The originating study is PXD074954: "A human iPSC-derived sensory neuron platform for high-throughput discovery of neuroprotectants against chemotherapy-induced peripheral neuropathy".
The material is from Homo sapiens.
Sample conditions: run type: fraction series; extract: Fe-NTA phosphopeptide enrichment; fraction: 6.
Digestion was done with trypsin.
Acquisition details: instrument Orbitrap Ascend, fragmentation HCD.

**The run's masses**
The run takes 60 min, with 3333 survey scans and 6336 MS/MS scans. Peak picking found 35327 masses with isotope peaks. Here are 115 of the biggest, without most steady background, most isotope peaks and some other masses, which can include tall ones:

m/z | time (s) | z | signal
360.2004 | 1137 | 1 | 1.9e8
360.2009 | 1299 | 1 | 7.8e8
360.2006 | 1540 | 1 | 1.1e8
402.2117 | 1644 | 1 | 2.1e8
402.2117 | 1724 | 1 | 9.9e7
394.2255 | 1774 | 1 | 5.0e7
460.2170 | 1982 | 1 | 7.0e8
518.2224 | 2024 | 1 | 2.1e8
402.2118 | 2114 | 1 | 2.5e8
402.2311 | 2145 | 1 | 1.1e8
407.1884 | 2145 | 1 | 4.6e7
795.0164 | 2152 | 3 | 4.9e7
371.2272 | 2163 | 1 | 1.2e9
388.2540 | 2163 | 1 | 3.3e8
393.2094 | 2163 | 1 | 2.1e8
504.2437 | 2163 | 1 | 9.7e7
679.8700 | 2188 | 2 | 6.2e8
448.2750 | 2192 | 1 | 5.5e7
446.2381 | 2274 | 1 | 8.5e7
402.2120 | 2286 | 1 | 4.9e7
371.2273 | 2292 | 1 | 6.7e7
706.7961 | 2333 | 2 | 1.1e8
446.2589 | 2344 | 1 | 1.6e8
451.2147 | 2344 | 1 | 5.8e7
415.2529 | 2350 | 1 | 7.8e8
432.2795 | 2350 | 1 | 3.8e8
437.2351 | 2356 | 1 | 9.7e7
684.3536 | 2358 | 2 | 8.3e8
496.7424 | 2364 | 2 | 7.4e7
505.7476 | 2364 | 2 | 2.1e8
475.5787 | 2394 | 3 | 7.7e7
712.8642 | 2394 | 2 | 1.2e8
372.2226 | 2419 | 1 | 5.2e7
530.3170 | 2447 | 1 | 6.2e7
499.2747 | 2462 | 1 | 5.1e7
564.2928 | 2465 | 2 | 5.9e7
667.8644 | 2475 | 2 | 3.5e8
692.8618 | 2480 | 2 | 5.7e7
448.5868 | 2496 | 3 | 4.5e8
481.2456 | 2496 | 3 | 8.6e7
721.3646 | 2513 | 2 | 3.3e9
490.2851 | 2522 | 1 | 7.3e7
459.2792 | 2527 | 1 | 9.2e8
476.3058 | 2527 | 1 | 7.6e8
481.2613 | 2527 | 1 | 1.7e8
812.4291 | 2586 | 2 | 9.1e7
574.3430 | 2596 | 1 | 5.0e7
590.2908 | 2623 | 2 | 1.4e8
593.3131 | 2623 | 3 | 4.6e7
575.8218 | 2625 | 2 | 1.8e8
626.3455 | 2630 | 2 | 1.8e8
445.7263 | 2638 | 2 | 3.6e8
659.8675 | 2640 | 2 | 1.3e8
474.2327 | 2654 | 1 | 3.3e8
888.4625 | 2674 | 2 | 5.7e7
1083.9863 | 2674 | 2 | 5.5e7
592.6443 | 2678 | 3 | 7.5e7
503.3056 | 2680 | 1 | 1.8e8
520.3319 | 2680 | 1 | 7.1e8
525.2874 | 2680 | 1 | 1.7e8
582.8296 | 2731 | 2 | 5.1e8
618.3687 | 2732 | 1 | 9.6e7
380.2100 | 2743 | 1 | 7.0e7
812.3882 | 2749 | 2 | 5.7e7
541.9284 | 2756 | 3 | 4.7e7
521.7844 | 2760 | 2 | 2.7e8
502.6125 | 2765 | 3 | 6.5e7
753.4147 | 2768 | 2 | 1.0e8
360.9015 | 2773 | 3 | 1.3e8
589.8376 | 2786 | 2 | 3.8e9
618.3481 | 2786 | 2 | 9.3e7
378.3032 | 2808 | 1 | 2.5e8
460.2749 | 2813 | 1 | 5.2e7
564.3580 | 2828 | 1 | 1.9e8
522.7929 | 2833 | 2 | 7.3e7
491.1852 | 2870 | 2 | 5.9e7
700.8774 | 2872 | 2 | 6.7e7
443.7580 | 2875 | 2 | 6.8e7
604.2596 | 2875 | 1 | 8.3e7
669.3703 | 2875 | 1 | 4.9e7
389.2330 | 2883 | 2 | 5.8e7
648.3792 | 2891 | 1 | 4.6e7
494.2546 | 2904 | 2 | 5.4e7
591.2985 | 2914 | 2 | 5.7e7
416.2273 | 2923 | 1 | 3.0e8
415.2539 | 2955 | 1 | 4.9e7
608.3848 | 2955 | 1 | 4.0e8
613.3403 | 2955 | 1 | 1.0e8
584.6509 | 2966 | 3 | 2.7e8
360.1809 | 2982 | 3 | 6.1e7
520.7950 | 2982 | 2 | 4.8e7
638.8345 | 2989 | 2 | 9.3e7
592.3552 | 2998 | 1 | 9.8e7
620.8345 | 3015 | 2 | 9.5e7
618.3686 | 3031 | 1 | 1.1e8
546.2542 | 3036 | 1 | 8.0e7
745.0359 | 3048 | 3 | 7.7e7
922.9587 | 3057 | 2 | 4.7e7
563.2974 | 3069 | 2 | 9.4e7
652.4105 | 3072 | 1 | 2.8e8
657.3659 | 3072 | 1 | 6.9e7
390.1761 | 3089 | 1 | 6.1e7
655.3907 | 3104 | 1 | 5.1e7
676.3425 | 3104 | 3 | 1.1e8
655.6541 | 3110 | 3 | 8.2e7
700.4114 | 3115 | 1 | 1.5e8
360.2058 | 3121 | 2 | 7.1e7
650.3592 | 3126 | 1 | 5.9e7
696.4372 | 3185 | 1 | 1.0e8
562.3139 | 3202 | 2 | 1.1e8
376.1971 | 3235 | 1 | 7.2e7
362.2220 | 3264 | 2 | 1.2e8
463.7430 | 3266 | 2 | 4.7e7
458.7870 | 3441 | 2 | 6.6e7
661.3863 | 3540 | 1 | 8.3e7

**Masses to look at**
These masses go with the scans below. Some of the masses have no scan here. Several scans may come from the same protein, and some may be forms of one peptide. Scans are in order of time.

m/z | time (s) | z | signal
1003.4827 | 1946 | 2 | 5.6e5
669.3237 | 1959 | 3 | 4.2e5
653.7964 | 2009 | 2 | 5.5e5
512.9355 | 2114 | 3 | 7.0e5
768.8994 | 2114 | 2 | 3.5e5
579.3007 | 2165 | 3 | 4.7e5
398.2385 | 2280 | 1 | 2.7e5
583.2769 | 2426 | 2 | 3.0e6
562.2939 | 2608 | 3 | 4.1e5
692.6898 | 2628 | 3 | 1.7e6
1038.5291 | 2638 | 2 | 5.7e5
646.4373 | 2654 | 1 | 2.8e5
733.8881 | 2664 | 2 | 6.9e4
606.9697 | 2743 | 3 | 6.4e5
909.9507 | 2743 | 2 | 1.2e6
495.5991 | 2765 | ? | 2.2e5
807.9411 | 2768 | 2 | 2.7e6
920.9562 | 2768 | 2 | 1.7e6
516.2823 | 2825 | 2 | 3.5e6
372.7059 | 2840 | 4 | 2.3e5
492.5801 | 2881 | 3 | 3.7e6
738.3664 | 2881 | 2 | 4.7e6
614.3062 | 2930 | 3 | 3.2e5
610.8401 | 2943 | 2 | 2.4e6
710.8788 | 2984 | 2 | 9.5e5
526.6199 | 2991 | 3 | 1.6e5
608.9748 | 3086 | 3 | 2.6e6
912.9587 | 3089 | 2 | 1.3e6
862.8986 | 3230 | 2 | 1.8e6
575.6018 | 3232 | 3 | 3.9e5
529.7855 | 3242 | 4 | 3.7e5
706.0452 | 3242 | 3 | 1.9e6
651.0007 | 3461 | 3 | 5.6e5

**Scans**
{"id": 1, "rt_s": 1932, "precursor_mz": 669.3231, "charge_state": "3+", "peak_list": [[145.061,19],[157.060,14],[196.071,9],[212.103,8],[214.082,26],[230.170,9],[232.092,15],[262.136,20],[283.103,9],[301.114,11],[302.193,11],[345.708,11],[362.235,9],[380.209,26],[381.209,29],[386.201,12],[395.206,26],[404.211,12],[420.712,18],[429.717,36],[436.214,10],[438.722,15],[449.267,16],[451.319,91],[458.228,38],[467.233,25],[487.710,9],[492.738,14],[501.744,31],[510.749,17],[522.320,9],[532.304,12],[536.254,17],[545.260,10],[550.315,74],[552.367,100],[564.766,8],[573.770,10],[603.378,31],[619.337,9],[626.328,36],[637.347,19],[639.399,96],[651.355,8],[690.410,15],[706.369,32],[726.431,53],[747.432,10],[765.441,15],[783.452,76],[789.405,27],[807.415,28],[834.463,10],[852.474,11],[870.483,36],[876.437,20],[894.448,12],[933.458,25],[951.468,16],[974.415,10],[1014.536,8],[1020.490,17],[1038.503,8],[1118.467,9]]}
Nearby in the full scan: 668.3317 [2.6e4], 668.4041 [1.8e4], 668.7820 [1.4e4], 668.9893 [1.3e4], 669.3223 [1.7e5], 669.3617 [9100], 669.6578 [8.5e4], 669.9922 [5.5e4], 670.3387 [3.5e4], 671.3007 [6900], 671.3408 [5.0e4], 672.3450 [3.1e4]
Assigned peaks: 451.319 -> y1 +K(tmtpro); 552.367 -> y2 +T; 639.399 -> y3 +S; 726.431 -> y4 +S; 783.452 -> y5 +G; 870.483 -> y6 +S; 1014.536 -> y8 +GS; 362.235 -> b1 +(tmtpro)-G; 449.267 -> b2 +S; 550.315 -> b3 +T; 637.347 -> b4 +S; 765.441 -> y5-H2O; 852.474 -> y6-H2O; 532.304 -> b3-H2O; 619.337 -> b4-H2O; 706.369 -> b5-H3PO4; 807.415 -> b6-H3PO4; 894.448 -> b7-H3PO4; 974.415 -> b7-H2O; 951.468 -> b8-H3PO4; 1038.503 -> b9-H3PO4; 1118.467 -> b9-H2O; 522.320 -> a3; 145.061 -> int SG; 214.082 -> int SGS-H2O; 232.092 -> int SGS
Best candidate: (tmtpro)-GSTSS(ph)TSGSSGSSTK(tmtpro) [fairly high]; alternatively (tmtpro)-GSTSST(ph)SGSSGSSTK(tmtpro) [very low]
Protein: SAFB-like transcription modulator (SLTM, Q9NWH9)

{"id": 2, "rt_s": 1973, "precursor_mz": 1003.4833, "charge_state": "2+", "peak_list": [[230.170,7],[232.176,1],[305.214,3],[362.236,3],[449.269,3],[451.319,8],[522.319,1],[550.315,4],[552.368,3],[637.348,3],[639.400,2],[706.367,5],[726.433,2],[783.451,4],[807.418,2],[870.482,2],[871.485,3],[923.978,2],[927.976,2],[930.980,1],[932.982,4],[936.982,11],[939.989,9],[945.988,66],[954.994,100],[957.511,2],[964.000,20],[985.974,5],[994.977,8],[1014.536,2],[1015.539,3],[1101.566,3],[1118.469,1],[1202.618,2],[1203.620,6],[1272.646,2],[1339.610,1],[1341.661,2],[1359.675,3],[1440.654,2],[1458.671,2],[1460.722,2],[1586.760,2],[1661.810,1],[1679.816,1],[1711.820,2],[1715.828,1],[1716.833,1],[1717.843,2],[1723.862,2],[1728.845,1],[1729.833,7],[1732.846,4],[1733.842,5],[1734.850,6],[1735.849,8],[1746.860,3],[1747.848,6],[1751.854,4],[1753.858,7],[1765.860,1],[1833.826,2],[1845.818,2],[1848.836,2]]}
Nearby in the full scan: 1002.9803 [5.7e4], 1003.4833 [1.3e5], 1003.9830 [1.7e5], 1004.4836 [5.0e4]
The same neutral mass as scan 1, in a different charge state. Recurring here: scan 1's b4, y1, y2, y3, y4, y5, y6 and y8.
Assigned peaks: 451.319 -> y1 +K(tmtpro); 552.368 -> y2 +T; 639.400 -> y3 +S; 726.433 -> y4 +S; 783.451 -> y5 +G; 870.482 -> y6 +S; 957.511 -> y7 +S; 1014.536 -> y8 +G; 1101.566 -> y9 +S; 1202.618 -> y10 +T; 362.236 -> b1 +(tmtpro)-G; 449.269 -> b2 +S; 550.315 -> b3 +T; 637.348 -> b4 +S; 706.367 -> b5-H3PO4; 807.418 -> b6-H3PO4; 1118.469 -> b9-H2O; 522.319 -> a3; 994.977 -> parent-NH3++; 305.214 -> whole tag
Best candidate: (tmtpro)-GSTSS(ph)TSGSSGSSTK(tmtpro) [fairly high]
Protein: SAFB-like transcription modulator (SLTM, Q9NWH9)

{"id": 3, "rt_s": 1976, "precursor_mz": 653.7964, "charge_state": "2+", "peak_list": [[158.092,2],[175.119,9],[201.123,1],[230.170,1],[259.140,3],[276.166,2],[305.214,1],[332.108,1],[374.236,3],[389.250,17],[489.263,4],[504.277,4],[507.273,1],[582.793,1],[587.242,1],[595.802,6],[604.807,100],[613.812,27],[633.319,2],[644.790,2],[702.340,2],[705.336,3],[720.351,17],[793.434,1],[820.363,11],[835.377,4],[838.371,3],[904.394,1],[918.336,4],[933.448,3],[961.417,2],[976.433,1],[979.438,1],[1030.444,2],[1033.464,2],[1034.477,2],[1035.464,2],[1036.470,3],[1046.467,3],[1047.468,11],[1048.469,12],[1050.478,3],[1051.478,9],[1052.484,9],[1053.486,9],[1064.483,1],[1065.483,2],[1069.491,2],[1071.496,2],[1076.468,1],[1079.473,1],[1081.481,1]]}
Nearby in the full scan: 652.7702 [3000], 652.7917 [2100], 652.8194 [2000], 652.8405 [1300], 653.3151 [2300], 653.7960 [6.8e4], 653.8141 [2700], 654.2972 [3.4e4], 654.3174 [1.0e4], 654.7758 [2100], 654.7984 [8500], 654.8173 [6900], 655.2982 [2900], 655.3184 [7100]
Assigned peaks: 175.119 -> y1 +R; 276.166 -> y2 +T; 389.250 -> y3 +I; 504.277 -> y4 +D; 633.319 -> y5 +E; 720.351 -> y6 +S; 835.377 -> y7 +D; 587.242 -> b2 +(tmtpro)-S(ph)D; 918.336 -> b5 +SED; 158.092 -> y1-NH3; 259.140 -> y2-NH3; 702.340 -> y6-H2O; 489.263 -> b2-H3PO4; 705.336 -> b4-H3PO4; 820.363 -> b5-H3PO4; 933.448 -> b6-H3PO4; 604.807 -> parent-H3PO4++; 644.790 -> parent-H2O++; 332.108 -> int DSE; 305.214 -> whole tag
Best candidate: (tmtpro)-S(ph)DSEDITR [high]
Protein: Homeobox protein Meis1 (MEIS1, O00470)

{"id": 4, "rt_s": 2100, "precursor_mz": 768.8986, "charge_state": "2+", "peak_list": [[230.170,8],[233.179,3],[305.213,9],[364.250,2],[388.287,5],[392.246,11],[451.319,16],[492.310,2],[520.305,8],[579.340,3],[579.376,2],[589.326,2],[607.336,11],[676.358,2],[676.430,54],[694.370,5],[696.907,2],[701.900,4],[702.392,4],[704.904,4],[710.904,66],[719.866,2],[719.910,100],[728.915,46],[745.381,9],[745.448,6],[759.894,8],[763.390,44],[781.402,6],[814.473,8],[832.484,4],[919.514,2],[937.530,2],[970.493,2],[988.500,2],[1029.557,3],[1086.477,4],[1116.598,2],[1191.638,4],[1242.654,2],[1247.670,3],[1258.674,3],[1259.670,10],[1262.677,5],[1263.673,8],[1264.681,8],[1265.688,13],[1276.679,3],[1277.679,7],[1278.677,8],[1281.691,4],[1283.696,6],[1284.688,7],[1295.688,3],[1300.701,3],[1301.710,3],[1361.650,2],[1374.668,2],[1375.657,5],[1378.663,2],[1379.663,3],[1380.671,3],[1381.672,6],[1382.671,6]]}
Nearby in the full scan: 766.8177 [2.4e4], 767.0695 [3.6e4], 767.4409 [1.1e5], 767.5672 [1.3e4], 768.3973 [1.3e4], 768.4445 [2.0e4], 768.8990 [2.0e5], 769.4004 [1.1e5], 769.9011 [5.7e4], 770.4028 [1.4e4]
Assigned peaks: 451.319 -> y1 +K(tmtpro); 579.376 -> y2 +Q; 676.430 -> y3 +P; 392.246 -> b1 +(tmtpro)-S; 520.305 -> b2 +Q; 607.336 -> b3 +S; 694.370 -> b4 +S; 1086.477 -> b7 +S(ph)PQ; 745.448 -> y4-H3PO4; 832.484 -> y5-H3PO4; 919.514 -> y6-H3PO4; 589.326 -> b3-H2O; 676.358 -> b4-H2O; 763.390 -> b5-H3PO4; 988.500 -> b7-H3PO4; 364.250 -> a1; 492.310 -> a2; 579.340 -> a3; 719.910 -> parent-H3PO4++; 759.894 -> parent-H2O++; 305.213 -> whole tag
Best candidate: (tmtpro)-SQSSS(ph)PQK(tmtpro) [high]
Protein: Serine/arginine-rich splicing factor 12 (SRSF12, Q8WXF0)

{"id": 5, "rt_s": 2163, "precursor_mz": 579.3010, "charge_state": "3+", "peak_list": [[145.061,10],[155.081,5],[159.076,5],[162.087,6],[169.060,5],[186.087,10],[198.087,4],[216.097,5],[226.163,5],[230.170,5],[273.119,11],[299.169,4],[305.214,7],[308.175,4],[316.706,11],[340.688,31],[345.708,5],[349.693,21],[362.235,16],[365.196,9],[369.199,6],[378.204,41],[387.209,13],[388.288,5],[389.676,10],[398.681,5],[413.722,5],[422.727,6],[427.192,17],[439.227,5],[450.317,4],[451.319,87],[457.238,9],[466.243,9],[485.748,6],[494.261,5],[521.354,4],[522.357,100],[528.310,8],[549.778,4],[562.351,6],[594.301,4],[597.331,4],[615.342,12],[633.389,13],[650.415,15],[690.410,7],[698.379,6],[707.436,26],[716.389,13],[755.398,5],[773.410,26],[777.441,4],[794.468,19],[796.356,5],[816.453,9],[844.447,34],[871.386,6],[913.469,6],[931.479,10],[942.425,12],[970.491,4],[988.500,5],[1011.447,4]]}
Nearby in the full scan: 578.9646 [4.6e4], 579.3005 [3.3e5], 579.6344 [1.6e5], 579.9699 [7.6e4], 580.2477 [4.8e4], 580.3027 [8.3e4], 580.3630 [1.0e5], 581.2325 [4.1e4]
Assigned peaks: 451.319 -> y1 +K(tmtpro); 226.163 -> y1++; 522.357 -> y2 +A; 650.415 -> y3 +Q; 707.436 -> y4 +G; 794.468 -> y5 +S; 362.235 -> b1 +(tmtpro)-G; 871.386 -> b6; 942.425 -> b7 +A; 633.389 -> y3-NH3; 690.410 -> y4-NH3; 345.708 -> y4-NH3++; 777.441 -> y5-NH3; 528.310 -> b3-H3PO4; 615.342 -> b4-H3PO4; 716.389 -> b5-H3PO4; 796.356 -> b5-H2O; 773.410 -> b6-H3PO4; 844.447 -> b7-H3PO4; 931.479 -> b8-H3PO4; 1011.447 -> b8-H2O; 988.500 -> b9-H3PO4; 145.061 -> int SG; 159.076 -> int TG; 186.087 -> int GQ; 198.087 -> int GAS-H2O; 216.097 -> int GAS; 273.119 -> int SGQ; 305.214 -> whole tag
Best candidate: (tmtpro)-GPS(ph)STGASGQAK(tmtpro) [medium]; alternatively (tmtpro)-GPSS(ph)TGASGQAK(tmtpro) [very low]
Protein: SAFB-like transcription modulator (SLTM, Q9NWH9)

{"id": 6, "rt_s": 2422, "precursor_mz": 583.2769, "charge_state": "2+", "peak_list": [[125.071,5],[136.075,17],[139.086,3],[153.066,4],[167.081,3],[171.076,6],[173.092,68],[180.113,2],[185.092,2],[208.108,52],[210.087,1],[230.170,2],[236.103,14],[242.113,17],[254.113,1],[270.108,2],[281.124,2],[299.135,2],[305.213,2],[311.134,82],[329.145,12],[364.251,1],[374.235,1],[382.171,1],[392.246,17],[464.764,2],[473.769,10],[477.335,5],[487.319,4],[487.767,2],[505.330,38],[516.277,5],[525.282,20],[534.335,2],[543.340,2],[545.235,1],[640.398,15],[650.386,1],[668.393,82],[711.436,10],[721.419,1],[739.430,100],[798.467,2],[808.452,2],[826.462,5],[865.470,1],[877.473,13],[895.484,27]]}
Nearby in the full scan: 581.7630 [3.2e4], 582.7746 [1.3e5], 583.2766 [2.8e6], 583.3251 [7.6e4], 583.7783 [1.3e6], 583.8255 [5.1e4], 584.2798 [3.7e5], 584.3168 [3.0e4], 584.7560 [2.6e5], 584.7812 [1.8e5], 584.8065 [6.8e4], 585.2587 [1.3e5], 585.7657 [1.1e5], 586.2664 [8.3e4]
Assigned peaks: 173.092 -> y2 +PG; 392.246 -> b1 +(tmtpro)-S; 505.330 -> b2 +L; 668.393 -> b3 +Y; 739.430 -> b4 +A; 826.462 -> b5 +S; 242.113 -> y3-H3PO4; 329.145 -> y4-H3PO4; 487.319 -> b2-H2O; 650.386 -> b3-H2O; 721.419 -> b4-H2O; 808.452 -> b5-H2O; 895.484 -> b6-H3PO4; 364.251 -> a1; 477.335 -> a2; 640.398 -> a3; 711.436 -> a4; 798.467 -> a5; 136.075 -> Imm-Y; 305.213 -> whole tag
Best candidate: (tmtpro)-SLYASS(ph)PG [high]
Protein: Vimentin (VIM, P08670)

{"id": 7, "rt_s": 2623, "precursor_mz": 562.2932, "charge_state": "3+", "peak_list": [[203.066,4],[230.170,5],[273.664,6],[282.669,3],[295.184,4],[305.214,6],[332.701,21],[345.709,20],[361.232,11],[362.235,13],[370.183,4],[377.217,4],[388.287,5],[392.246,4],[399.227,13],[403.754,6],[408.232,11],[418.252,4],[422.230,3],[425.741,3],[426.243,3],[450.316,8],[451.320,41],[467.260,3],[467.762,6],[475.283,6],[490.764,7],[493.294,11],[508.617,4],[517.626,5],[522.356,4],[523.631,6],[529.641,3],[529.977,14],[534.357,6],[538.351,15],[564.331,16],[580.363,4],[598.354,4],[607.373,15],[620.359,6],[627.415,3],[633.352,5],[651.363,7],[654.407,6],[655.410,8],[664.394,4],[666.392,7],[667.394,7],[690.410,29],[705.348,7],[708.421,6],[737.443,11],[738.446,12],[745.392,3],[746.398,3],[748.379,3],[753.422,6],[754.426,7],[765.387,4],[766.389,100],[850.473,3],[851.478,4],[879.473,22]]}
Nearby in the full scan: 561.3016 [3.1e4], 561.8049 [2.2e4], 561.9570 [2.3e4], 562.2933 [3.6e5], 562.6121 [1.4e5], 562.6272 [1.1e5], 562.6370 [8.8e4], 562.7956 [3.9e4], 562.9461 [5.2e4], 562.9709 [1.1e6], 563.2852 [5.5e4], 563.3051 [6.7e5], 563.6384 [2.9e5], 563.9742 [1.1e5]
Assigned peaks: 451.320 -> y1 +K(tmtpro); 538.351 -> y2 +S; 705.348 -> y3 +S(ph); 392.246 -> b1 +(tmtpro)-S; 493.294 -> b2 +T; 564.331 -> b3 +A; 651.363 -> b4 +S; 766.389 -> b5 +D; 879.473 -> b6 +L; 607.373 -> y3-H3PO4; 708.421 -> y4-H3PO4; 475.283 -> b2-H2O; 633.352 -> b4-H2O; 748.379 -> b5-H2O; 851.478 -> a6; 203.066 -> int SD; 305.214 -> whole tag
Best candidate: (tmtpro)-STASDLTS(ph)SK(tmtpro) [fairly high]
Protein: Pleckstrin homology domain-containing family M member 2 (PLEKHM2, Q8IWE5)

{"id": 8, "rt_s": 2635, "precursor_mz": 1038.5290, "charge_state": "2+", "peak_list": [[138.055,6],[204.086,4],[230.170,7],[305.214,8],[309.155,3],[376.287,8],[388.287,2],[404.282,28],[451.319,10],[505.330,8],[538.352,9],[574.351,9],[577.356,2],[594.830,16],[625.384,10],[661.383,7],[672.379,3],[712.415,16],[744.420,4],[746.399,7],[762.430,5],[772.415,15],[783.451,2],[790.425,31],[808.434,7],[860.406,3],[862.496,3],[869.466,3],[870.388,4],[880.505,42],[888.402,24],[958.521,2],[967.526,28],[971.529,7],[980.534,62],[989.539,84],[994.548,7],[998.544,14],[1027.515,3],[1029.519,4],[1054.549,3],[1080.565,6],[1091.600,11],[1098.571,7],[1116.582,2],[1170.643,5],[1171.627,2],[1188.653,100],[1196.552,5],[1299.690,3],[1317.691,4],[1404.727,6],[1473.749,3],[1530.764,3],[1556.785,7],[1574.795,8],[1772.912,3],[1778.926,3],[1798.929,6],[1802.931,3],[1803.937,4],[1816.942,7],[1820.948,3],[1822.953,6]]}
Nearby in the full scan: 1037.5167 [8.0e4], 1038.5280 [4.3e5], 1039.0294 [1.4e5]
Assigned peaks: 451.319 -> y1 +K(tmtpro); 538.352 -> y2 +S; 625.384 -> y3 +S; 712.415 -> y4 +S; 783.451 -> y5 +A; 880.505 -> y6 +P; 994.548 -> y7 +N; 1091.600 -> y8 +P; 1188.653 -> y9 +P; 594.830 -> y9++; 1317.691 -> y10 +E; 1404.727 -> y11 +S; 404.282 -> b1 +(tmtpro)-V; 505.330 -> b2 +T; 888.402 -> b5 +S(ph)SE; 1196.552 -> b8 +PPN; 862.496 -> y6-H2O; 1170.643 -> y9-H2O; 1171.627 -> y9-NH3; 1299.690 -> y10-H2O; 1473.749 -> y12-H3PO4; 1574.795 -> y13-H3PO4; 574.351 -> b3-H3PO4; 661.383 -> b4-H3PO4; 790.425 -> b5-H3PO4; 870.388 -> b5-H2O; 1098.571 -> b8-H3PO4; 376.287 -> a1; 860.406 -> a5; 989.539 -> parent-H3PO4++; 1029.519 -> parent-H2O++; 309.155 -> int PPN; 305.214 -> whole tag
Best candidate: (tmtpro)-VTS(ph)SEPPNPASSSK(tmtpro) [fairly high]
Protein: UBX domain-containing protein 4 (UBXN4, Q92575)

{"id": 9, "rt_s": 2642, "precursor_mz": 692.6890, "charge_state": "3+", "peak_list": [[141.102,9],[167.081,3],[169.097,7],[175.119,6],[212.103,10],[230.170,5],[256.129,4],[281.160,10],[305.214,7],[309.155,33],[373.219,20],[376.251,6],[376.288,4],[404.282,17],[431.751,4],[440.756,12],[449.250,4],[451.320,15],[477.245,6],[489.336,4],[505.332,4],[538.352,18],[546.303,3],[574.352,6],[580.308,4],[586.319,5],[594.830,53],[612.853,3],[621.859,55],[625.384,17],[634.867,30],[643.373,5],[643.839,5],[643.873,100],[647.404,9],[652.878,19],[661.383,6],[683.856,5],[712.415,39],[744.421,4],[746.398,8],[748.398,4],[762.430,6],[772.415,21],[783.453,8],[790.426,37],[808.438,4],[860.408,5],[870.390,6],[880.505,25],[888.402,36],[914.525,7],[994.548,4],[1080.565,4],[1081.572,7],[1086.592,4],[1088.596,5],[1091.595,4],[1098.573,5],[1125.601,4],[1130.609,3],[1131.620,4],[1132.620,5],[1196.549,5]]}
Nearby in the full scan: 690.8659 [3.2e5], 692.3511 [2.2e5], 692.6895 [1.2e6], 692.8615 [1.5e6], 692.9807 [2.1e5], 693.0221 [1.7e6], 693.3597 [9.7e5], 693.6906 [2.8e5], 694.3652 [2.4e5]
The same neutral mass as scan 8, at another charge and at about the same time. Recurring here: scan 8's y2, y3, y4, y5, y6, y7, y8 and y9++.
Assigned peaks: 451.320 -> y1 +K(tmtpro); 538.352 -> y2 +S; 625.384 -> y3 +S; 712.415 -> y4 +S; 783.453 -> y5 +A; 880.505 -> y6 +P; 440.756 -> y6++; 994.548 -> y7 +N; 1091.595 -> y8 +P; 546.303 -> y8++; 594.830 -> y9++ +P; 404.282 -> b1 +(tmtpro)-V; 505.332 -> b2 +T; 888.402 -> b5 +S(ph)SE; 1196.549 -> b8 +PPN; 431.751 -> y6-H2O++; 586.319 -> y9-NH3++; 574.352 -> b3-H3PO4; 661.383 -> b4-H3PO4; 790.426 -> b5-H3PO4; 870.390 -> b5-H2O; 1098.573 -> b8-H3PO4; 376.288 -> a1; 860.408 -> a5; 141.102 -> int PA-CO; 169.097 -> int PA; 212.103 -> int PN; 256.129 -> int PAS; 309.155 -> int PPN; 477.245 -> int PPNPA; 305.214 -> whole tag
Best candidate: (tmtpro)-VTS(ph)SEPPNPASSSK(tmtpro) [fairly high]; alternatively (tmtpro)-VTSS(ph)EPPNPASSSK(tmtpro) [very low]
Protein: UBX domain-containing protein 4 (UBXN4, Q92575)

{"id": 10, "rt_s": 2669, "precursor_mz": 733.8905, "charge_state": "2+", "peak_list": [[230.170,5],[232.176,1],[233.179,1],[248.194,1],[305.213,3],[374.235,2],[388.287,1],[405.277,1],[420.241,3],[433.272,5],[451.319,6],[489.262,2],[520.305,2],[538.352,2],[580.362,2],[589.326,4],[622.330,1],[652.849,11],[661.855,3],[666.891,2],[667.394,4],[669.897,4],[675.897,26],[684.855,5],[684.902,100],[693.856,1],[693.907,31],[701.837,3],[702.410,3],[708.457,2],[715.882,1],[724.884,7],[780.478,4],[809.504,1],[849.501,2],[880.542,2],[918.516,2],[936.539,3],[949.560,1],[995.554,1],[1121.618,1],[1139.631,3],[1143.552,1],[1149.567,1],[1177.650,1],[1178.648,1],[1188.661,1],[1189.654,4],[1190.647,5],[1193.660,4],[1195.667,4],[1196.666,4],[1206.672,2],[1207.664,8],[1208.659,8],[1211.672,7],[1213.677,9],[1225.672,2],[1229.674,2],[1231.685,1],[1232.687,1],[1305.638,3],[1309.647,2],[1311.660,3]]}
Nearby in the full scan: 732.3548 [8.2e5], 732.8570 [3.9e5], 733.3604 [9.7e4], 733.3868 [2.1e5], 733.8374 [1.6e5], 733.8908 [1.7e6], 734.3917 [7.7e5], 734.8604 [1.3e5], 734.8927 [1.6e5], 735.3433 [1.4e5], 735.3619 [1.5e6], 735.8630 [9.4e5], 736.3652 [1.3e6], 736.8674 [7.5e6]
Assigned peaks: 451.319 -> y1 +K(tmtpro); 538.352 -> y2 +S; 708.457 -> y4 +GL; 809.504 -> y5 +T; 880.542 -> y6 +A; 420.241 -> b1 +(tmtpro)-D; 949.560 -> y7-H3PO4; 489.262 -> b2-H3PO4; 684.902 -> parent-H3PO4++; 724.884 -> parent-H2O++; 305.213 -> whole tag
Best candidate: (tmtpro)-DS(ph)ATGLSK(tmtpro) [fairly high]
Protein: Splicing factor U2AF 65 kDa subunit (U2AF2, P26368)

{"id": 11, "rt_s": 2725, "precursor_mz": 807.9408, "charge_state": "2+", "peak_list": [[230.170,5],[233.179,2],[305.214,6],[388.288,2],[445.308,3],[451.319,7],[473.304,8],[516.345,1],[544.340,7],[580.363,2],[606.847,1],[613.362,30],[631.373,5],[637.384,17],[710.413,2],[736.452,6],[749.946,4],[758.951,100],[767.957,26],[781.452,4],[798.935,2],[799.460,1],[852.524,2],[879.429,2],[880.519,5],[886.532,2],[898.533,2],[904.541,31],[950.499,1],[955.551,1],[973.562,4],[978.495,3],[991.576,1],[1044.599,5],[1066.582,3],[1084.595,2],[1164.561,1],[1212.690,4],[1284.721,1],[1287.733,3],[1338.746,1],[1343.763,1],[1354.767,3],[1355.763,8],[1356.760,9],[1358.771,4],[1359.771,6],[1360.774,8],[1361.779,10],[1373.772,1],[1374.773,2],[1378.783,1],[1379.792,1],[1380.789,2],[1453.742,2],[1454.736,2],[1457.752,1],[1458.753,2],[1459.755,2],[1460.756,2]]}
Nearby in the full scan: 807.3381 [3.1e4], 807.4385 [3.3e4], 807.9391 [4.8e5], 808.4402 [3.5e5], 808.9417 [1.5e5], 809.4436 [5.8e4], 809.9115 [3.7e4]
Assigned peaks: 451.319 -> y1 +K(tmtpro); 580.363 -> y2 +E; 637.384 -> y3 +G; 736.452 -> y4 +V; 904.541 -> y6 +PA; 473.304 -> b2 +(tmtpro)-PA; 544.340 -> b3 +A; 879.429 -> b6 +S(ph)PA; 978.495 -> b7 +V; 1164.561 -> b9 +GE; 886.532 -> y6-H2O; 973.562 -> y7-H3PO4; 1044.599 -> y8-H3PO4; 613.362 -> b4-H3PO4; 710.413 -> b5-H3PO4; 781.452 -> b6-H3PO4; 880.519 -> b7-H3PO4; 1066.582 -> b9-H3PO4; 445.308 -> a2; 516.345 -> a3; 950.499 -> a7; 758.951 -> parent-H3PO4++; 798.935 -> parent-H2O++; 305.214 -> whole tag
Best candidate: (tmtpro)-PAAS(ph)PAVGEK(tmtpro) [high]
Protein: CLK4-associating serine/arginine rich protein (CLASRP, Q8N2M8)

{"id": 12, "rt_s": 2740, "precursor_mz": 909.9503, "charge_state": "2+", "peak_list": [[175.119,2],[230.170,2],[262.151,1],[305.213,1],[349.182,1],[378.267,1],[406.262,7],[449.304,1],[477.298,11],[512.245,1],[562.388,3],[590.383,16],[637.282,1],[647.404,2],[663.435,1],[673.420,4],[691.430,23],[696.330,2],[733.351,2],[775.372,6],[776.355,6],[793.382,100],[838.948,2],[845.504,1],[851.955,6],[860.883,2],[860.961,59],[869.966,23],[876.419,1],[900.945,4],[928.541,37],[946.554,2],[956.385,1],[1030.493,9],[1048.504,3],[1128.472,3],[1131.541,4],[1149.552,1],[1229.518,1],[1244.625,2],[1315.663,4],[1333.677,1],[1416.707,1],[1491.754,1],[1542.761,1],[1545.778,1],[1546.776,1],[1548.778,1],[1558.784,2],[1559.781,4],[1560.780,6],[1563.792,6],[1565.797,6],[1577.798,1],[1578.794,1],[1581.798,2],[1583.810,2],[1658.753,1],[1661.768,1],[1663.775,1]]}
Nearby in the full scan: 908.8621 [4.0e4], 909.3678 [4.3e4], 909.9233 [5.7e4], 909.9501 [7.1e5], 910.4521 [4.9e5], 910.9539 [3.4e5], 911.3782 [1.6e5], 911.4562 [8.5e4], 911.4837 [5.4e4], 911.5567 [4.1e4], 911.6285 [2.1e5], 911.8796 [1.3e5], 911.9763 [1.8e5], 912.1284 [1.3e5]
Assigned peaks: 175.119 -> y1 +R; 262.151 -> y2 +S; 349.182 -> y3 +S; 512.245 -> y4 +Y; 696.330 -> y6 +PS; 793.382 -> y7 +P; 1128.472 -> y10 +PGT(ph); 1229.518 -> y11 +T; 406.262 -> b1 +(tmtpro)-T; 477.298 -> b2 +A; 590.383 -> b3 +I; 691.430 -> b4 +T; 845.504 -> b6 +PG; 775.372 -> y7-H2O; 776.355 -> y7-NH3; 876.419 -> y8-H3PO4; 956.385 -> y8-H2O; 1030.493 -> y10-H3PO4; 1131.541 -> y11-H3PO4; 1244.625 -> y12-H3PO4; 1315.663 -> y13-H3PO4; 673.420 -> b4-H2O; 928.541 -> b7-H3PO4; 378.267 -> a1; 449.304 -> a2; 562.388 -> a3; 663.435 -> a4; 860.961 -> parent-H3PO4++; 900.945 -> parent-H2O++; 305.213 -> whole tag
Best candidate: (tmtpro)-TAITPGT(ph)PPSYSSR [high]
Protein: Microtubule-associated protein 2 (MAP2, P11137)

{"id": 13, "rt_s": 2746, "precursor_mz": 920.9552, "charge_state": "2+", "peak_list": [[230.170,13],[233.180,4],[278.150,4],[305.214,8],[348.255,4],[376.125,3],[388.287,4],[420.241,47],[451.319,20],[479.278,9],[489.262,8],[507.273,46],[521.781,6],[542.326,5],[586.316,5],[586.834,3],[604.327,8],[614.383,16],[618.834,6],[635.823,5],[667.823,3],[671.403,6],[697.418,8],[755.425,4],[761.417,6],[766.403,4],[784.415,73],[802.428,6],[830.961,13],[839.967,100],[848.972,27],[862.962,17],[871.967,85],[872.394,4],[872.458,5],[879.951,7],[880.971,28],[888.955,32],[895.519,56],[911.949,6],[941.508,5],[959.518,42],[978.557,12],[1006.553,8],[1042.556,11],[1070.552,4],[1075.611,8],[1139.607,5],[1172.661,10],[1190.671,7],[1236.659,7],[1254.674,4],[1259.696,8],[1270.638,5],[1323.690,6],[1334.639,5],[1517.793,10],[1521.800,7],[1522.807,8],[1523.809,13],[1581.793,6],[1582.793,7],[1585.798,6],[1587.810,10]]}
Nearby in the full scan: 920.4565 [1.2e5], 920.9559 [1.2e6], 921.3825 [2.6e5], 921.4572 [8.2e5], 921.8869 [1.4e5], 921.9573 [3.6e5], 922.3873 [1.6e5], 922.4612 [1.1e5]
Assigned peaks: 451.319 -> y1 +K(tmtpro); 614.383 -> y2 +Y; 761.417 -> y3 +M(ox); 959.518 -> y5 +PT; 1334.639 -> y8 +PPT(ph); 667.823 -> y8++; 420.241 -> b1 +(tmtpro)-D; 507.273 -> b2 +S; 604.327 -> b3 +P; 697.418 -> y3-CH4SO; 895.519 -> y5-CH4SO; 941.508 -> y5-H2O; 1042.556 -> y6-H3PO4; 521.781 -> y6-H3PO4++; 1139.607 -> y7-H3PO4; 1236.659 -> y8-H3PO4; 1270.638 -> y8-CH4SO; 618.834 -> y8-H3PO4++; 635.823 -> y8-CH4SO++; 1323.690 -> y9-H3PO4; 489.262 -> b2-H2O; 586.316 -> b3-H2O; 784.415 -> b5-H3PO4; 479.278 -> a2; 871.967 -> parent-H3PO4++; 888.955 -> parent-CH4SO++; 911.949 -> parent-H2O++; 376.125 -> int PPT(ph); 305.214 -> whole tag
Best candidate: (tmtpro)-DSPPT(ph)PTM(ox)YK(tmtpro) [high]
Protein: Palmitoyltransferase ZDHHC5 (ZDHHC5, Q9C0B5)

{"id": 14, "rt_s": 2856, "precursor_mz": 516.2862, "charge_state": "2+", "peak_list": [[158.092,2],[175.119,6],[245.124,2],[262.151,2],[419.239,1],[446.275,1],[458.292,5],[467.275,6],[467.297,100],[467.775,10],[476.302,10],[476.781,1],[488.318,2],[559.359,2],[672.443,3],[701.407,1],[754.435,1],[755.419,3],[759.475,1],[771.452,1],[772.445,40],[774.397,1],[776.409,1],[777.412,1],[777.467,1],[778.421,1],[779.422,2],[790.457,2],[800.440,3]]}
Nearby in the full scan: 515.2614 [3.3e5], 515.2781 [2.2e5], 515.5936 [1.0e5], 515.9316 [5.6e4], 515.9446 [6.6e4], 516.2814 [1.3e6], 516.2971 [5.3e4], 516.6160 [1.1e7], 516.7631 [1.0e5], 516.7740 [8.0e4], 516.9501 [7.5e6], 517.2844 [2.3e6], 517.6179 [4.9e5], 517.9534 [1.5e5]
Assigned peaks: no assignments
Best candidate: none found

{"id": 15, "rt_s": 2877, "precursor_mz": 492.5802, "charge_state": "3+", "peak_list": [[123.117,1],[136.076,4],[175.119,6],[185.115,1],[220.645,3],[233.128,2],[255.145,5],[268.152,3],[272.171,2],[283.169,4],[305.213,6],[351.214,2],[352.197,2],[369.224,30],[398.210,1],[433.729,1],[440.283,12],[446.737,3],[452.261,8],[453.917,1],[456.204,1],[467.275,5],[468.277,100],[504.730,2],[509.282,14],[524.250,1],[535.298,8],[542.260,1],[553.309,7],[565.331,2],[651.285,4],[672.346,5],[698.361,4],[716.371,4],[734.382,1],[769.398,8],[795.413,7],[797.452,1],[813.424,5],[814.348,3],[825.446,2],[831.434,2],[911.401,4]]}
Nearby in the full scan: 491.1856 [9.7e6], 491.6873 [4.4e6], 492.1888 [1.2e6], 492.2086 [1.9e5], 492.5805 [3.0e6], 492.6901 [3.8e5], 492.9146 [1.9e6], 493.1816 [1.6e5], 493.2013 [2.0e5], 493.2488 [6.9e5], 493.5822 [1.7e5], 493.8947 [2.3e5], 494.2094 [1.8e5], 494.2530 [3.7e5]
Assigned peaks: 175.119 -> y1 +R; 272.171 -> y2 +P; 369.224 -> y3 +P; 185.115 -> y3++; 651.285 -> y5 +TT(ph); 814.348 -> y6 +Y; 911.401 -> y7 +P; 456.204 -> y7++; 504.730 -> y8++ +P; 468.277 -> b1 +(tmtpro)-Y; 565.331 -> b2 +P; 825.446 -> b4 +PY; 255.145 -> y2-NH3; 351.214 -> y3-H2O; 352.197 -> y3-NH3; 452.261 -> y4-H3PO4; 553.309 -> y5-H3PO4; 716.371 -> y6-H3PO4; 813.424 -> y7-H3PO4; 440.283 -> a1; 797.452 -> a4; 136.076 -> Imm-Y; 305.213 -> whole tag
Best candidate: (tmtpro)-YPPYTT(ph)PPR [fairly high]
Protein: Kinesin-like protein KIF1C (KIF1C, O43896)

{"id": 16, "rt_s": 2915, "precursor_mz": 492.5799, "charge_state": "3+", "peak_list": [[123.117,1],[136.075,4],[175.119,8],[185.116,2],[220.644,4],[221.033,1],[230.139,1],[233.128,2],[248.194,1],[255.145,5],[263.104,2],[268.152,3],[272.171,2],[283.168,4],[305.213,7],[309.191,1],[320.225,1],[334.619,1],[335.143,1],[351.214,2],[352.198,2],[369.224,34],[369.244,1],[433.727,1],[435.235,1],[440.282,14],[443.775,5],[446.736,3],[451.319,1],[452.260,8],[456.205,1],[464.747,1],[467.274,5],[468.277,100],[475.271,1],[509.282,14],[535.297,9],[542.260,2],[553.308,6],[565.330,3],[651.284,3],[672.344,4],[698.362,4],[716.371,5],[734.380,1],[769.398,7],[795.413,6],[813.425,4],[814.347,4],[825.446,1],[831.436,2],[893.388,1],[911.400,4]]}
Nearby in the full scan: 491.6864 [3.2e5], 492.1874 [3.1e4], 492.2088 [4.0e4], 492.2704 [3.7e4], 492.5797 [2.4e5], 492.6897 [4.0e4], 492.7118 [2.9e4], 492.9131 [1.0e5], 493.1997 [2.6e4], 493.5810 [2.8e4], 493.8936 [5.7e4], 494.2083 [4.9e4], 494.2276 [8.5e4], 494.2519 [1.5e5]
Same precursor as scan 15. Shared peaks include that scan's y1, y2, y3, y3++, y5, y6, y7 and y7++.
Assigned peaks: 175.119 -> y1 +R; 272.171 -> y2 +P; 369.224 -> y3 +P; 185.116 -> y3++; 651.284 -> y5 +TT(ph); 814.347 -> y6 +Y; 911.400 -> y7 +P; 456.205 -> y7++; 468.277 -> b1 +(tmtpro)-Y; 565.330 -> b2 +P; 825.446 -> b4 +PY; 255.145 -> y2-NH3; 351.214 -> y3-H2O; 352.198 -> y3-NH3; 452.260 -> y4-H3PO4; 553.308 -> y5-H3PO4; 716.371 -> y6-H3PO4; 813.425 -> y7-H3PO4; 893.388 -> y7-H2O; 440.282 -> a1; 136.075 -> Imm-Y; 305.213 -> whole tag
Best candidate: (tmtpro)-YPPYTT(ph)PPR [fairly high]
Protein: Kinesin-like protein KIF1C (KIF1C, O43896)

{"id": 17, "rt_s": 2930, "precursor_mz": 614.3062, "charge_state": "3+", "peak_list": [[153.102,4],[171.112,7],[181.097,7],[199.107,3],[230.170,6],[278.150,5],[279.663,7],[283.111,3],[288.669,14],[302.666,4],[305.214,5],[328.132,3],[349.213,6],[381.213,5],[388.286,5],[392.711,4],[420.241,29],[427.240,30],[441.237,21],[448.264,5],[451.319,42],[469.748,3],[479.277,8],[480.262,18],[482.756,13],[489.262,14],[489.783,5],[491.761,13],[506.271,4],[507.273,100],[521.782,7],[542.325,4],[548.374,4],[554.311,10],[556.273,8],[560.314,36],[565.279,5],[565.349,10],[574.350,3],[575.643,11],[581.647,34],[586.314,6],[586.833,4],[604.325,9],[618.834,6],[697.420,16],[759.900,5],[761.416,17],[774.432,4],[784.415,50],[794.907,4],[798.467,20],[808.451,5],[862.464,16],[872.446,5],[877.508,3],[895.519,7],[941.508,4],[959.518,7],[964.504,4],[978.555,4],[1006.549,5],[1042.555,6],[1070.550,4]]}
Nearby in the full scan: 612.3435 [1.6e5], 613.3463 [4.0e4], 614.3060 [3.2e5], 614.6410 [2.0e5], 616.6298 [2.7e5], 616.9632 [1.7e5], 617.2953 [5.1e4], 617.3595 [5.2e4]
Same neutral mass as scan 13, at another charge, but 3 min later. The peaks in common include that scan's b1, b2, b3, y1, y3 and y5.
Assigned peaks: 451.319 -> y1 +K(tmtpro); 761.416 -> y3 +M(ox)Y; 381.213 -> y3++; 862.464 -> y4 +T; 959.518 -> y5 +P; 480.262 -> y5++; 420.241 -> b1 +(tmtpro)-D; 507.273 -> b2 +S; 604.325 -> b3 +P; 697.420 -> y3-CH4SO; 349.213 -> y3-CH4SO++; 798.467 -> y4-CH4SO; 895.519 -> y5-CH4SO; 941.508 -> y5-H2O; 448.264 -> y5-CH4SO++; 1042.555 -> y6-H3PO4; 521.782 -> y6-H3PO4++; 618.834 -> y8-H3PO4++; 489.262 -> b2-H2O; 586.314 -> b3-H2O; 784.415 -> b5-H3PO4; 479.277 -> a2; 581.647 -> parent-H3PO4+++; 171.112 -> int PT-CO; 181.097 -> int PT-H2O; 199.107 -> int PT; 305.214 -> whole tag
Best candidate: (tmtpro)-DSPPT(ph)PTM(ox)YK(tmtpro) [high]
Protein: Palmitoyltransferase ZDHHC5 (ZDHHC5, Q9C0B5)

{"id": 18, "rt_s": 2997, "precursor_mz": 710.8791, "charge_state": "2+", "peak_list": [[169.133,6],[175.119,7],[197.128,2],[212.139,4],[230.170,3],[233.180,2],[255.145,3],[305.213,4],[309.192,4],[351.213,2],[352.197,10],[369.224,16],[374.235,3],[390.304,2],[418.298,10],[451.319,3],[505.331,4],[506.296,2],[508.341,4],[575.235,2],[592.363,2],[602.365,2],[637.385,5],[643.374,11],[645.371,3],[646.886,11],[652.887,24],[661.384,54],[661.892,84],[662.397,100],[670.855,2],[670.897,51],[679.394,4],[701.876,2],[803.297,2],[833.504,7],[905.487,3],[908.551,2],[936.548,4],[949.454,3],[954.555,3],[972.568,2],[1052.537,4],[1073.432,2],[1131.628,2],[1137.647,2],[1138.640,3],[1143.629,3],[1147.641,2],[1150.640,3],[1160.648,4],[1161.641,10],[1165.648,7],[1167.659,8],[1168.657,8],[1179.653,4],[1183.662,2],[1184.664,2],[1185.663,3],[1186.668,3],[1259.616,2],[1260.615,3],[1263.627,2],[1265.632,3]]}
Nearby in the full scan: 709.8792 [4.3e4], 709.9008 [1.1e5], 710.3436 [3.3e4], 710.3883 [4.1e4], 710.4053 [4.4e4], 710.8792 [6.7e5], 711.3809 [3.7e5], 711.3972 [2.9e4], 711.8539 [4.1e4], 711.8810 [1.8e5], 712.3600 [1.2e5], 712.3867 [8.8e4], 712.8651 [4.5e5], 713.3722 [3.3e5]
Assigned peaks: 175.119 -> y1 +R; 369.224 -> y3 +PP; 662.397 -> y6 +PPV; 418.298 -> b1 +(tmtpro)-L; 505.331 -> b2 +S; 592.363 -> b3 +S; 1052.537 -> b7; 255.145 -> y2-NH3; 351.213 -> y3-H2O; 352.197 -> y3-NH3; 645.371 -> y6-NH3; 905.487 -> y9-H3PO4; 661.384 -> b4-H3PO4; 954.555 -> b7-H3PO4; 390.304 -> a1; 661.892 -> parent-H3PO4++; 701.876 -> parent-H2O++; 169.133 -> int PV-CO; 197.128 -> int PV; 305.213 -> whole tag
Best candidate: (tmtpro)-LSSS(ph)PPVPPR [high]
Protein: GRB2-associated and regulator of MAPK protein 2 (GAREM2, Q75VX8)

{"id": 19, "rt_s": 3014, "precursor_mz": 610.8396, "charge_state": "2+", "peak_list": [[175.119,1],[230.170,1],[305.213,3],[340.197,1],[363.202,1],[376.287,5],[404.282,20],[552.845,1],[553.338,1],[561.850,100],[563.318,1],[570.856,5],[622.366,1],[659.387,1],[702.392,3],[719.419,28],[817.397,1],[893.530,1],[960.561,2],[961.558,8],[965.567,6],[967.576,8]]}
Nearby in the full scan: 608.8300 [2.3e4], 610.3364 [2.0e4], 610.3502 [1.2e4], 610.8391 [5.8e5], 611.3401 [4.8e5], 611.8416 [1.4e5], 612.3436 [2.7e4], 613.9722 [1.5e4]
Assigned peaks: 175.119 -> y1 +R; 817.397 -> y7; 404.282 -> b1 +(tmtpro)-V; 622.366 -> y6-H3PO4; 719.419 -> y7-H3PO4; 376.287 -> a1; 561.850 -> parent-H3PO4++; 363.202 -> int PPPA; 305.213 -> whole tag
Best candidate: (tmtpro)-VPPPALS(ph)R [fairly high]
Protein: Eukaryotic translation initiation factor 3 subunit A (EIF3A, Q14152)

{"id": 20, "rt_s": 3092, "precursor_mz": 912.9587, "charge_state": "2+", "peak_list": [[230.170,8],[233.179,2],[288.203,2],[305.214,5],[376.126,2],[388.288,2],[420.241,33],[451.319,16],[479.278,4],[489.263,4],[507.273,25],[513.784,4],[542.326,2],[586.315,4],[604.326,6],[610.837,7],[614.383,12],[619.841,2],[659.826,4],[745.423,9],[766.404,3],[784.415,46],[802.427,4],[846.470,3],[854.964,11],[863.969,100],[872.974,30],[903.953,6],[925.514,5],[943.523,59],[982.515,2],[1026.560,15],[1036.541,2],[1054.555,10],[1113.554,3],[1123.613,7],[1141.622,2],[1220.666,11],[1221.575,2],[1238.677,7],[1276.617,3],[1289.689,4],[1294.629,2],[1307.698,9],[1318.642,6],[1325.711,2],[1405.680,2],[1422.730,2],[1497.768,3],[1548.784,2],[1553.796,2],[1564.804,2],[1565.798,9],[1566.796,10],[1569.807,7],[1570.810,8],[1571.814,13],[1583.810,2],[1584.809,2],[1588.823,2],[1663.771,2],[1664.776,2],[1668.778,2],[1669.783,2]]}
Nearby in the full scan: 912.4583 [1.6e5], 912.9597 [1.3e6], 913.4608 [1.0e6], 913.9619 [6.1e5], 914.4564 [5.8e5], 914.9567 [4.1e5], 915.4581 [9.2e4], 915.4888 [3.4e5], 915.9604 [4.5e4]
Compared with scan 13, the neutral mass is about 15.99 Da lighter. Shared peaks include that scan's b1, b2, b3, y1 and y2. Shifted by that mass, divided by the ion's charge: that scan's y3 to 745.423, y5 to 943.523, y8 to 1318.642, y8++ to 659.826.
Assigned peaks: 451.319 -> y1 +K(tmtpro); 614.383 -> y2 +Y; 745.423 -> y3 +M; 846.470 -> y4 +T; 943.523 -> y5 +P; 1318.642 -> y8 +PPT(ph); 659.826 -> y8++; 1405.680 -> y9 +S; 420.241 -> b1 +(tmtpro)-D; 507.273 -> b2 +S; 604.326 -> b3 +P; 925.514 -> y5-H2O; 1026.560 -> y6-H3PO4; 513.784 -> y6-H3PO4++; 1123.613 -> y7-H3PO4; 1220.666 -> y8-H3PO4; 610.837 -> y8-H3PO4++; 1307.698 -> y9-H3PO4; 489.263 -> b2-H2O; 586.315 -> b3-H2O; 784.415 -> b5-H3PO4; 982.515 -> b7-H3PO4; 1113.554 -> b8-H3PO4; 1276.617 -> b9-H3PO4; 479.278 -> a2; 863.969 -> parent-H3PO4++; 903.953 -> parent-H2O++; 376.126 -> int PPT(ph); 305.214 -> whole tag
Best candidate: (tmtpro)-DSPPT(ph)PTMYK(tmtpro) [high]
Protein: Palmitoyltransferase ZDHHC5 (ZDHHC5, Q9C0B5)

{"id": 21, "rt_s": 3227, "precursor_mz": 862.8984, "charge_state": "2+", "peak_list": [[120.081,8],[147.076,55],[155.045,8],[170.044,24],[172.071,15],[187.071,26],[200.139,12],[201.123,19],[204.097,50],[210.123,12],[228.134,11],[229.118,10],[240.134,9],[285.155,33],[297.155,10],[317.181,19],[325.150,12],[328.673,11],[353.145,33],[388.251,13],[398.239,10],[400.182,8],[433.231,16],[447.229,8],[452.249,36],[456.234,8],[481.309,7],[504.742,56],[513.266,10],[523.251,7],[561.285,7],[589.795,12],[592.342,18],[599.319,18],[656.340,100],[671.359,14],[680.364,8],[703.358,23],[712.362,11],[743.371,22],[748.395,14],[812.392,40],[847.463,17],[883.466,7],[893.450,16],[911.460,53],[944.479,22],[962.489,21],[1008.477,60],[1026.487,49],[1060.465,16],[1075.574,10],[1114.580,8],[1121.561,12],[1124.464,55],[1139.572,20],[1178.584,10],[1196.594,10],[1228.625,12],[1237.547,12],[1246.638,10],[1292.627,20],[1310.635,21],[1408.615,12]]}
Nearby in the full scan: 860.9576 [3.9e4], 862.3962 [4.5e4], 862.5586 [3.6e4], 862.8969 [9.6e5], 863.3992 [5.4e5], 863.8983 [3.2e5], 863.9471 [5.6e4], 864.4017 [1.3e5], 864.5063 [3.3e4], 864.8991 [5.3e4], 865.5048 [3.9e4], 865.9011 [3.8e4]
Assigned peaks: 147.076 -> y1 +Q; 204.097 -> y2 +G; 317.181 -> y3 +L; 452.249 -> b1 +(tmtpro)-M(ox); 599.319 -> b2 +F; 656.340 -> b3 +G; 743.371 -> b4 +S; 1124.464 -> b7 +S(ph)VD; 1237.547 -> b8 +L; 1408.615 -> b10 +GN; 187.071 -> y2-NH3; 592.342 -> b3-CH4SO; 812.392 -> b5-H3PO4; 911.460 -> b6-H3PO4; 1026.487 -> b7-H3PO4; 1060.465 -> b7-CH4SO; 1139.572 -> b8-H3PO4; 1196.594 -> b9-H3PO4; 1310.635 -> b10-H3PO4; 172.071 -> int GN; 200.139 -> int NL-CO; 201.123 -> int DL-CO; 228.134 -> int NL; 229.118 -> int DL; 285.155 -> int LGN; 398.239 -> int LGNL; 400.182 -> int DLGN; 120.081 -> Imm-F
Best candidate: (tmtpro)-M(ox)FGSS(ph)VDLGNLGQ [high]
Protein: cAMP-dependent protein kinase type II-alpha regulatory subunit (PRKAR2A, P13861)

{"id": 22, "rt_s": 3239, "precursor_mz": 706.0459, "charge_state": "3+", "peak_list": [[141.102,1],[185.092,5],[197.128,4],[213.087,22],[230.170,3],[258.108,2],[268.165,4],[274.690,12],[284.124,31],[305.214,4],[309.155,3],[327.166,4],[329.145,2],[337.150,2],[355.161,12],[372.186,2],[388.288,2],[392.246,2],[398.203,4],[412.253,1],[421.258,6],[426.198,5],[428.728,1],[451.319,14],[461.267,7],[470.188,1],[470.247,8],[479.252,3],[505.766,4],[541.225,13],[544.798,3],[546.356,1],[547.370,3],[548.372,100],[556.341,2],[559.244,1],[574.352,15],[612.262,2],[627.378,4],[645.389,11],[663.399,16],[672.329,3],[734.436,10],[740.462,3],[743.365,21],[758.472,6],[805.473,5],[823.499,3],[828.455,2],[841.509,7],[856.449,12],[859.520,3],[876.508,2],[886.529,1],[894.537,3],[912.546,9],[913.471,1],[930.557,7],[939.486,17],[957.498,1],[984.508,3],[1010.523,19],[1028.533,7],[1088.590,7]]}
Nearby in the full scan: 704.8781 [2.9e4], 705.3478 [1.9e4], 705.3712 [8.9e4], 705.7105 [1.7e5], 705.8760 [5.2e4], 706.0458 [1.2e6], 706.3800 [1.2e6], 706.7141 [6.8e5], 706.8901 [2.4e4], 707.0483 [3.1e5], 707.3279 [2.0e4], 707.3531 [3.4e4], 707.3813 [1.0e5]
Assigned peaks: 451.319 -> y1 +K(tmtpro); 548.372 -> y2 +P; 274.690 -> y2++; 663.399 -> y3 +D; 734.436 -> y4 +A; 805.473 -> y5 +A; 876.508 -> y6 +A; 1088.590 -> y8 +PD; 544.798 -> y8++; 392.246 -> b1 +(tmtpro)-S; 559.244 -> b2 +S(ph); 672.329 -> b3 +I; 743.365 -> b4 +A; 856.449 -> b5 +L; 957.498 -> b6 +T; 1028.533 -> b7 +A; 461.267 -> b2-H3PO4; 574.352 -> b3-H3PO4; 645.389 -> b4-H3PO4; 758.472 -> b5-H3PO4; 859.520 -> b6-H3PO4; 939.486 -> b6-H2O; 930.557 -> b7-H3PO4; 1010.523 -> b7-H2O; 828.455 -> a5; 185.092 -> int PD-CO; 213.087 -> int PD; 258.108 -> int DAA; 284.124 -> int APD; 329.145 -> int DAAA; 355.161 -> int APDA; 426.198 -> int PDAAA; 541.225 -> int PDAAAD; 305.214 -> whole tag
Best candidate: (tmtpro)-SS(ph)IALTAPDAAADPK(tmtpro) [fairly high]
Protein: AT-rich interactive domain-containing protein 1B (ARID1B, Q8NFD5)

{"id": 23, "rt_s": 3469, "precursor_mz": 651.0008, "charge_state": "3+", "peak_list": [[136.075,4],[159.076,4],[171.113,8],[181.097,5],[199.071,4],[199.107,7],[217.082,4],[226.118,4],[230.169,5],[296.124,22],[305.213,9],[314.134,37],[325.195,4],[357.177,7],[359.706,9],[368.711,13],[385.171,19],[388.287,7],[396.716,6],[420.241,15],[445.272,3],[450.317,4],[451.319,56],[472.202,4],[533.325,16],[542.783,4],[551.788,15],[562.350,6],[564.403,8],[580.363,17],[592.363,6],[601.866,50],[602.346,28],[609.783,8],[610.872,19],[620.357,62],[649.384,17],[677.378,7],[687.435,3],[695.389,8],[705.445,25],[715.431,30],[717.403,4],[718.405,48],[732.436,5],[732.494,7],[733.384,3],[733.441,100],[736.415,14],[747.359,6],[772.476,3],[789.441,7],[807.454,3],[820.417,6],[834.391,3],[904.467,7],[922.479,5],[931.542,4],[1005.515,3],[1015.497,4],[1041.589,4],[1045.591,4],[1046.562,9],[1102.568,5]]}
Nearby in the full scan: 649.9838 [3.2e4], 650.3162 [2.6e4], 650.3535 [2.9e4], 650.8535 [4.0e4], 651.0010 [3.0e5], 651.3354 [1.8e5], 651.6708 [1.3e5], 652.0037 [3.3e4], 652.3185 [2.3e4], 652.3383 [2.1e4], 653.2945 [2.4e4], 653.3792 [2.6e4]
Assigned peaks: 451.319 -> y1 +K(tmtpro); 580.363 -> y2 +E; 747.359 -> y3 +S(ph); 834.391 -> y4 +S; 609.783 -> y8++; 420.241 -> b1 +(tmtpro)-D; 533.325 -> b2 +L; 620.357 -> b3 +S; 733.441 -> b4 +I; 931.542 -> b6 +PT; 1046.562 -> b7 +D; 562.350 -> y2-H2O; 649.384 -> y3-H3PO4; 325.195 -> y3-H3PO4++; 736.415 -> y4-H3PO4; 368.711 -> y4-H3PO4++; 807.454 -> y5-H3PO4; 922.479 -> y6-H3PO4; 602.346 -> b3-H2O; 715.431 -> b4-H2O; 592.363 -> a3; 705.445 -> a4; 159.076 -> int AS; 171.113 -> int PT-CO; 181.097 -> int PT-H2O; 199.071 -> int TD-H2O; 199.107 -> int PT; 217.082 -> int TD; 296.124 -> int PTD-H2O; 314.134 -> int PTD; 385.171 -> int PTDA; 472.202 -> int PTDAS; 305.213 -> whole tag
Best candidate: (tmtpro)-DLSIPTDASS(ph)EK(tmtpro) [high]
Protein: Microtubule-associated protein 2 (MAP2, P11137)

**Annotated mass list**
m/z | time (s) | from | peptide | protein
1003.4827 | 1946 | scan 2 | (tmtpro)-GSTSS(ph)TSGSSGSSTK(tmtpro) | SLTM
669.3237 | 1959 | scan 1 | (tmtpro)-GSTSS(ph)TSGSSGSSTK(tmtpro) (site uncertain) | SLTM
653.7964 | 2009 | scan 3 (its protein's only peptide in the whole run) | (tmtpro)-S(ph)DSEDITR | MEIS1 (rests on one peptide)
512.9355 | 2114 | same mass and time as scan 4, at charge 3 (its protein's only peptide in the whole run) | (tmtpro)-SQSSS(ph)PQK(tmtpro) | SRSF12 (rests on one peptide)
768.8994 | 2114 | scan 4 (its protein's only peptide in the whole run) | (tmtpro)-SQSSS(ph)PQK(tmtpro) | SRSF12 (rests on one peptide)
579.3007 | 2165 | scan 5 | (tmtpro)-GPS(ph)STGASGQAK(tmtpro) (site uncertain) | SLTM
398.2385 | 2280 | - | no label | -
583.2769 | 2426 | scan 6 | (tmtpro)-SLYASS(ph)PG | VIM
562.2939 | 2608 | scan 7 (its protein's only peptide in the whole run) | (tmtpro)-STASDLTS(ph)SK(tmtpro) | PLEKHM2 (rests on one peptide)
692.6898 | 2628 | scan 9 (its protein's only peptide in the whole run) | (tmtpro)-VTS(ph)SEPPNPASSSK(tmtpro) (site uncertain) | UBXN4 (rests on one peptide)
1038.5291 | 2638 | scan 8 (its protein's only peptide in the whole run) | (tmtpro)-VTS(ph)SEPPNPASSSK(tmtpro) | UBXN4 (rests on one peptide)
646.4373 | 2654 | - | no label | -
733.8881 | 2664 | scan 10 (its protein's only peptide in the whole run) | (tmtpro)-DS(ph)ATGLSK(tmtpro) | U2AF2 (rests on one peptide)
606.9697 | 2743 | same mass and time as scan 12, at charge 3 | (tmtpro)-TAITPGT(ph)PPSYSSR | MAP2
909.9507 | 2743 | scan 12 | (tmtpro)-TAITPGT(ph)PPSYSSR | MAP2
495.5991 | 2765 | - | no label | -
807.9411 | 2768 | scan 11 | (tmtpro)-PAAS(ph)PAVGEK(tmtpro) | CLASRP
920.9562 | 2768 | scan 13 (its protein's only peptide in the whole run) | (tmtpro)-DSPPT(ph)PTM(ox)YK(tmtpro) | ZDHHC5 (rests on one peptide)
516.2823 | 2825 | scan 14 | no label | -
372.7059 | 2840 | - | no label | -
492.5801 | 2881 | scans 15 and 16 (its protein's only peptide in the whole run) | (tmtpro)-YPPYTT(ph)PPR | KIF1C (rests on one peptide)
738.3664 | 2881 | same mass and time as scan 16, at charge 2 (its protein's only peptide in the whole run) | (tmtpro)-YPPYTT(ph)PPR | KIF1C (rests on one peptide)
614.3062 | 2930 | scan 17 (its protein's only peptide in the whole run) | (tmtpro)-DSPPT(ph)PTM(ox)YK(tmtpro) | ZDHHC5 (rests on one peptide)
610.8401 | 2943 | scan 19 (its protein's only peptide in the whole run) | (tmtpro)-VPPPALS(ph)R | EIF3A (rests on one peptide)
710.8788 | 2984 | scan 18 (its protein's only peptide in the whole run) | (tmtpro)-LSSS(ph)PPVPPR | GAREM2 (rests on one peptide)
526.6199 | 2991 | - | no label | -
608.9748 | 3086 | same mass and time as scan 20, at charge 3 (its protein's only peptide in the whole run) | (tmtpro)-DSPPT(ph)PTMYK(tmtpro) | ZDHHC5 (rests on one peptide)
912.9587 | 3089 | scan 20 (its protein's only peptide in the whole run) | (tmtpro)-DSPPT(ph)PTMYK(tmtpro) | ZDHHC5 (rests on one peptide)
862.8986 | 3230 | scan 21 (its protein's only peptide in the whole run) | (tmtpro)-M(ox)FGSS(ph)VDLGNLGQ | PRKAR2A (rests on one peptide)
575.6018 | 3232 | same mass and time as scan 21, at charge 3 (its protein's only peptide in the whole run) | (tmtpro)-M(ox)FGSS(ph)VDLGNLGQ | PRKAR2A (rests on one peptide)
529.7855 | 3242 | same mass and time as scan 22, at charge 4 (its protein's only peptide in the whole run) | (tmtpro)-SS(ph)IALTAPDAAADPK(tmtpro) | ARID1B (rests on one peptide)
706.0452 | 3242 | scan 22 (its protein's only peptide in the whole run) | (tmtpro)-SS(ph)IALTAPDAAADPK(tmtpro) | ARID1B (rests on one peptide)
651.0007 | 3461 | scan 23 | (tmtpro)-DLSIPTDASS(ph)EK(tmtpro) | MAP2

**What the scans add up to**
- Scans 1, 2 and 5: 2 peptides of SAFB-like transcription modulator (SLTM, Q9NWH9). These scans cover residues 341-352 and 370-384 of its 1034 residues.
- Scans 12 and 23: 2 peptides of Microtubule-associated protein 2 (MAP2, P11137). These scans cover residues 1003-1014 and 1599-1612 of its 1827 residues.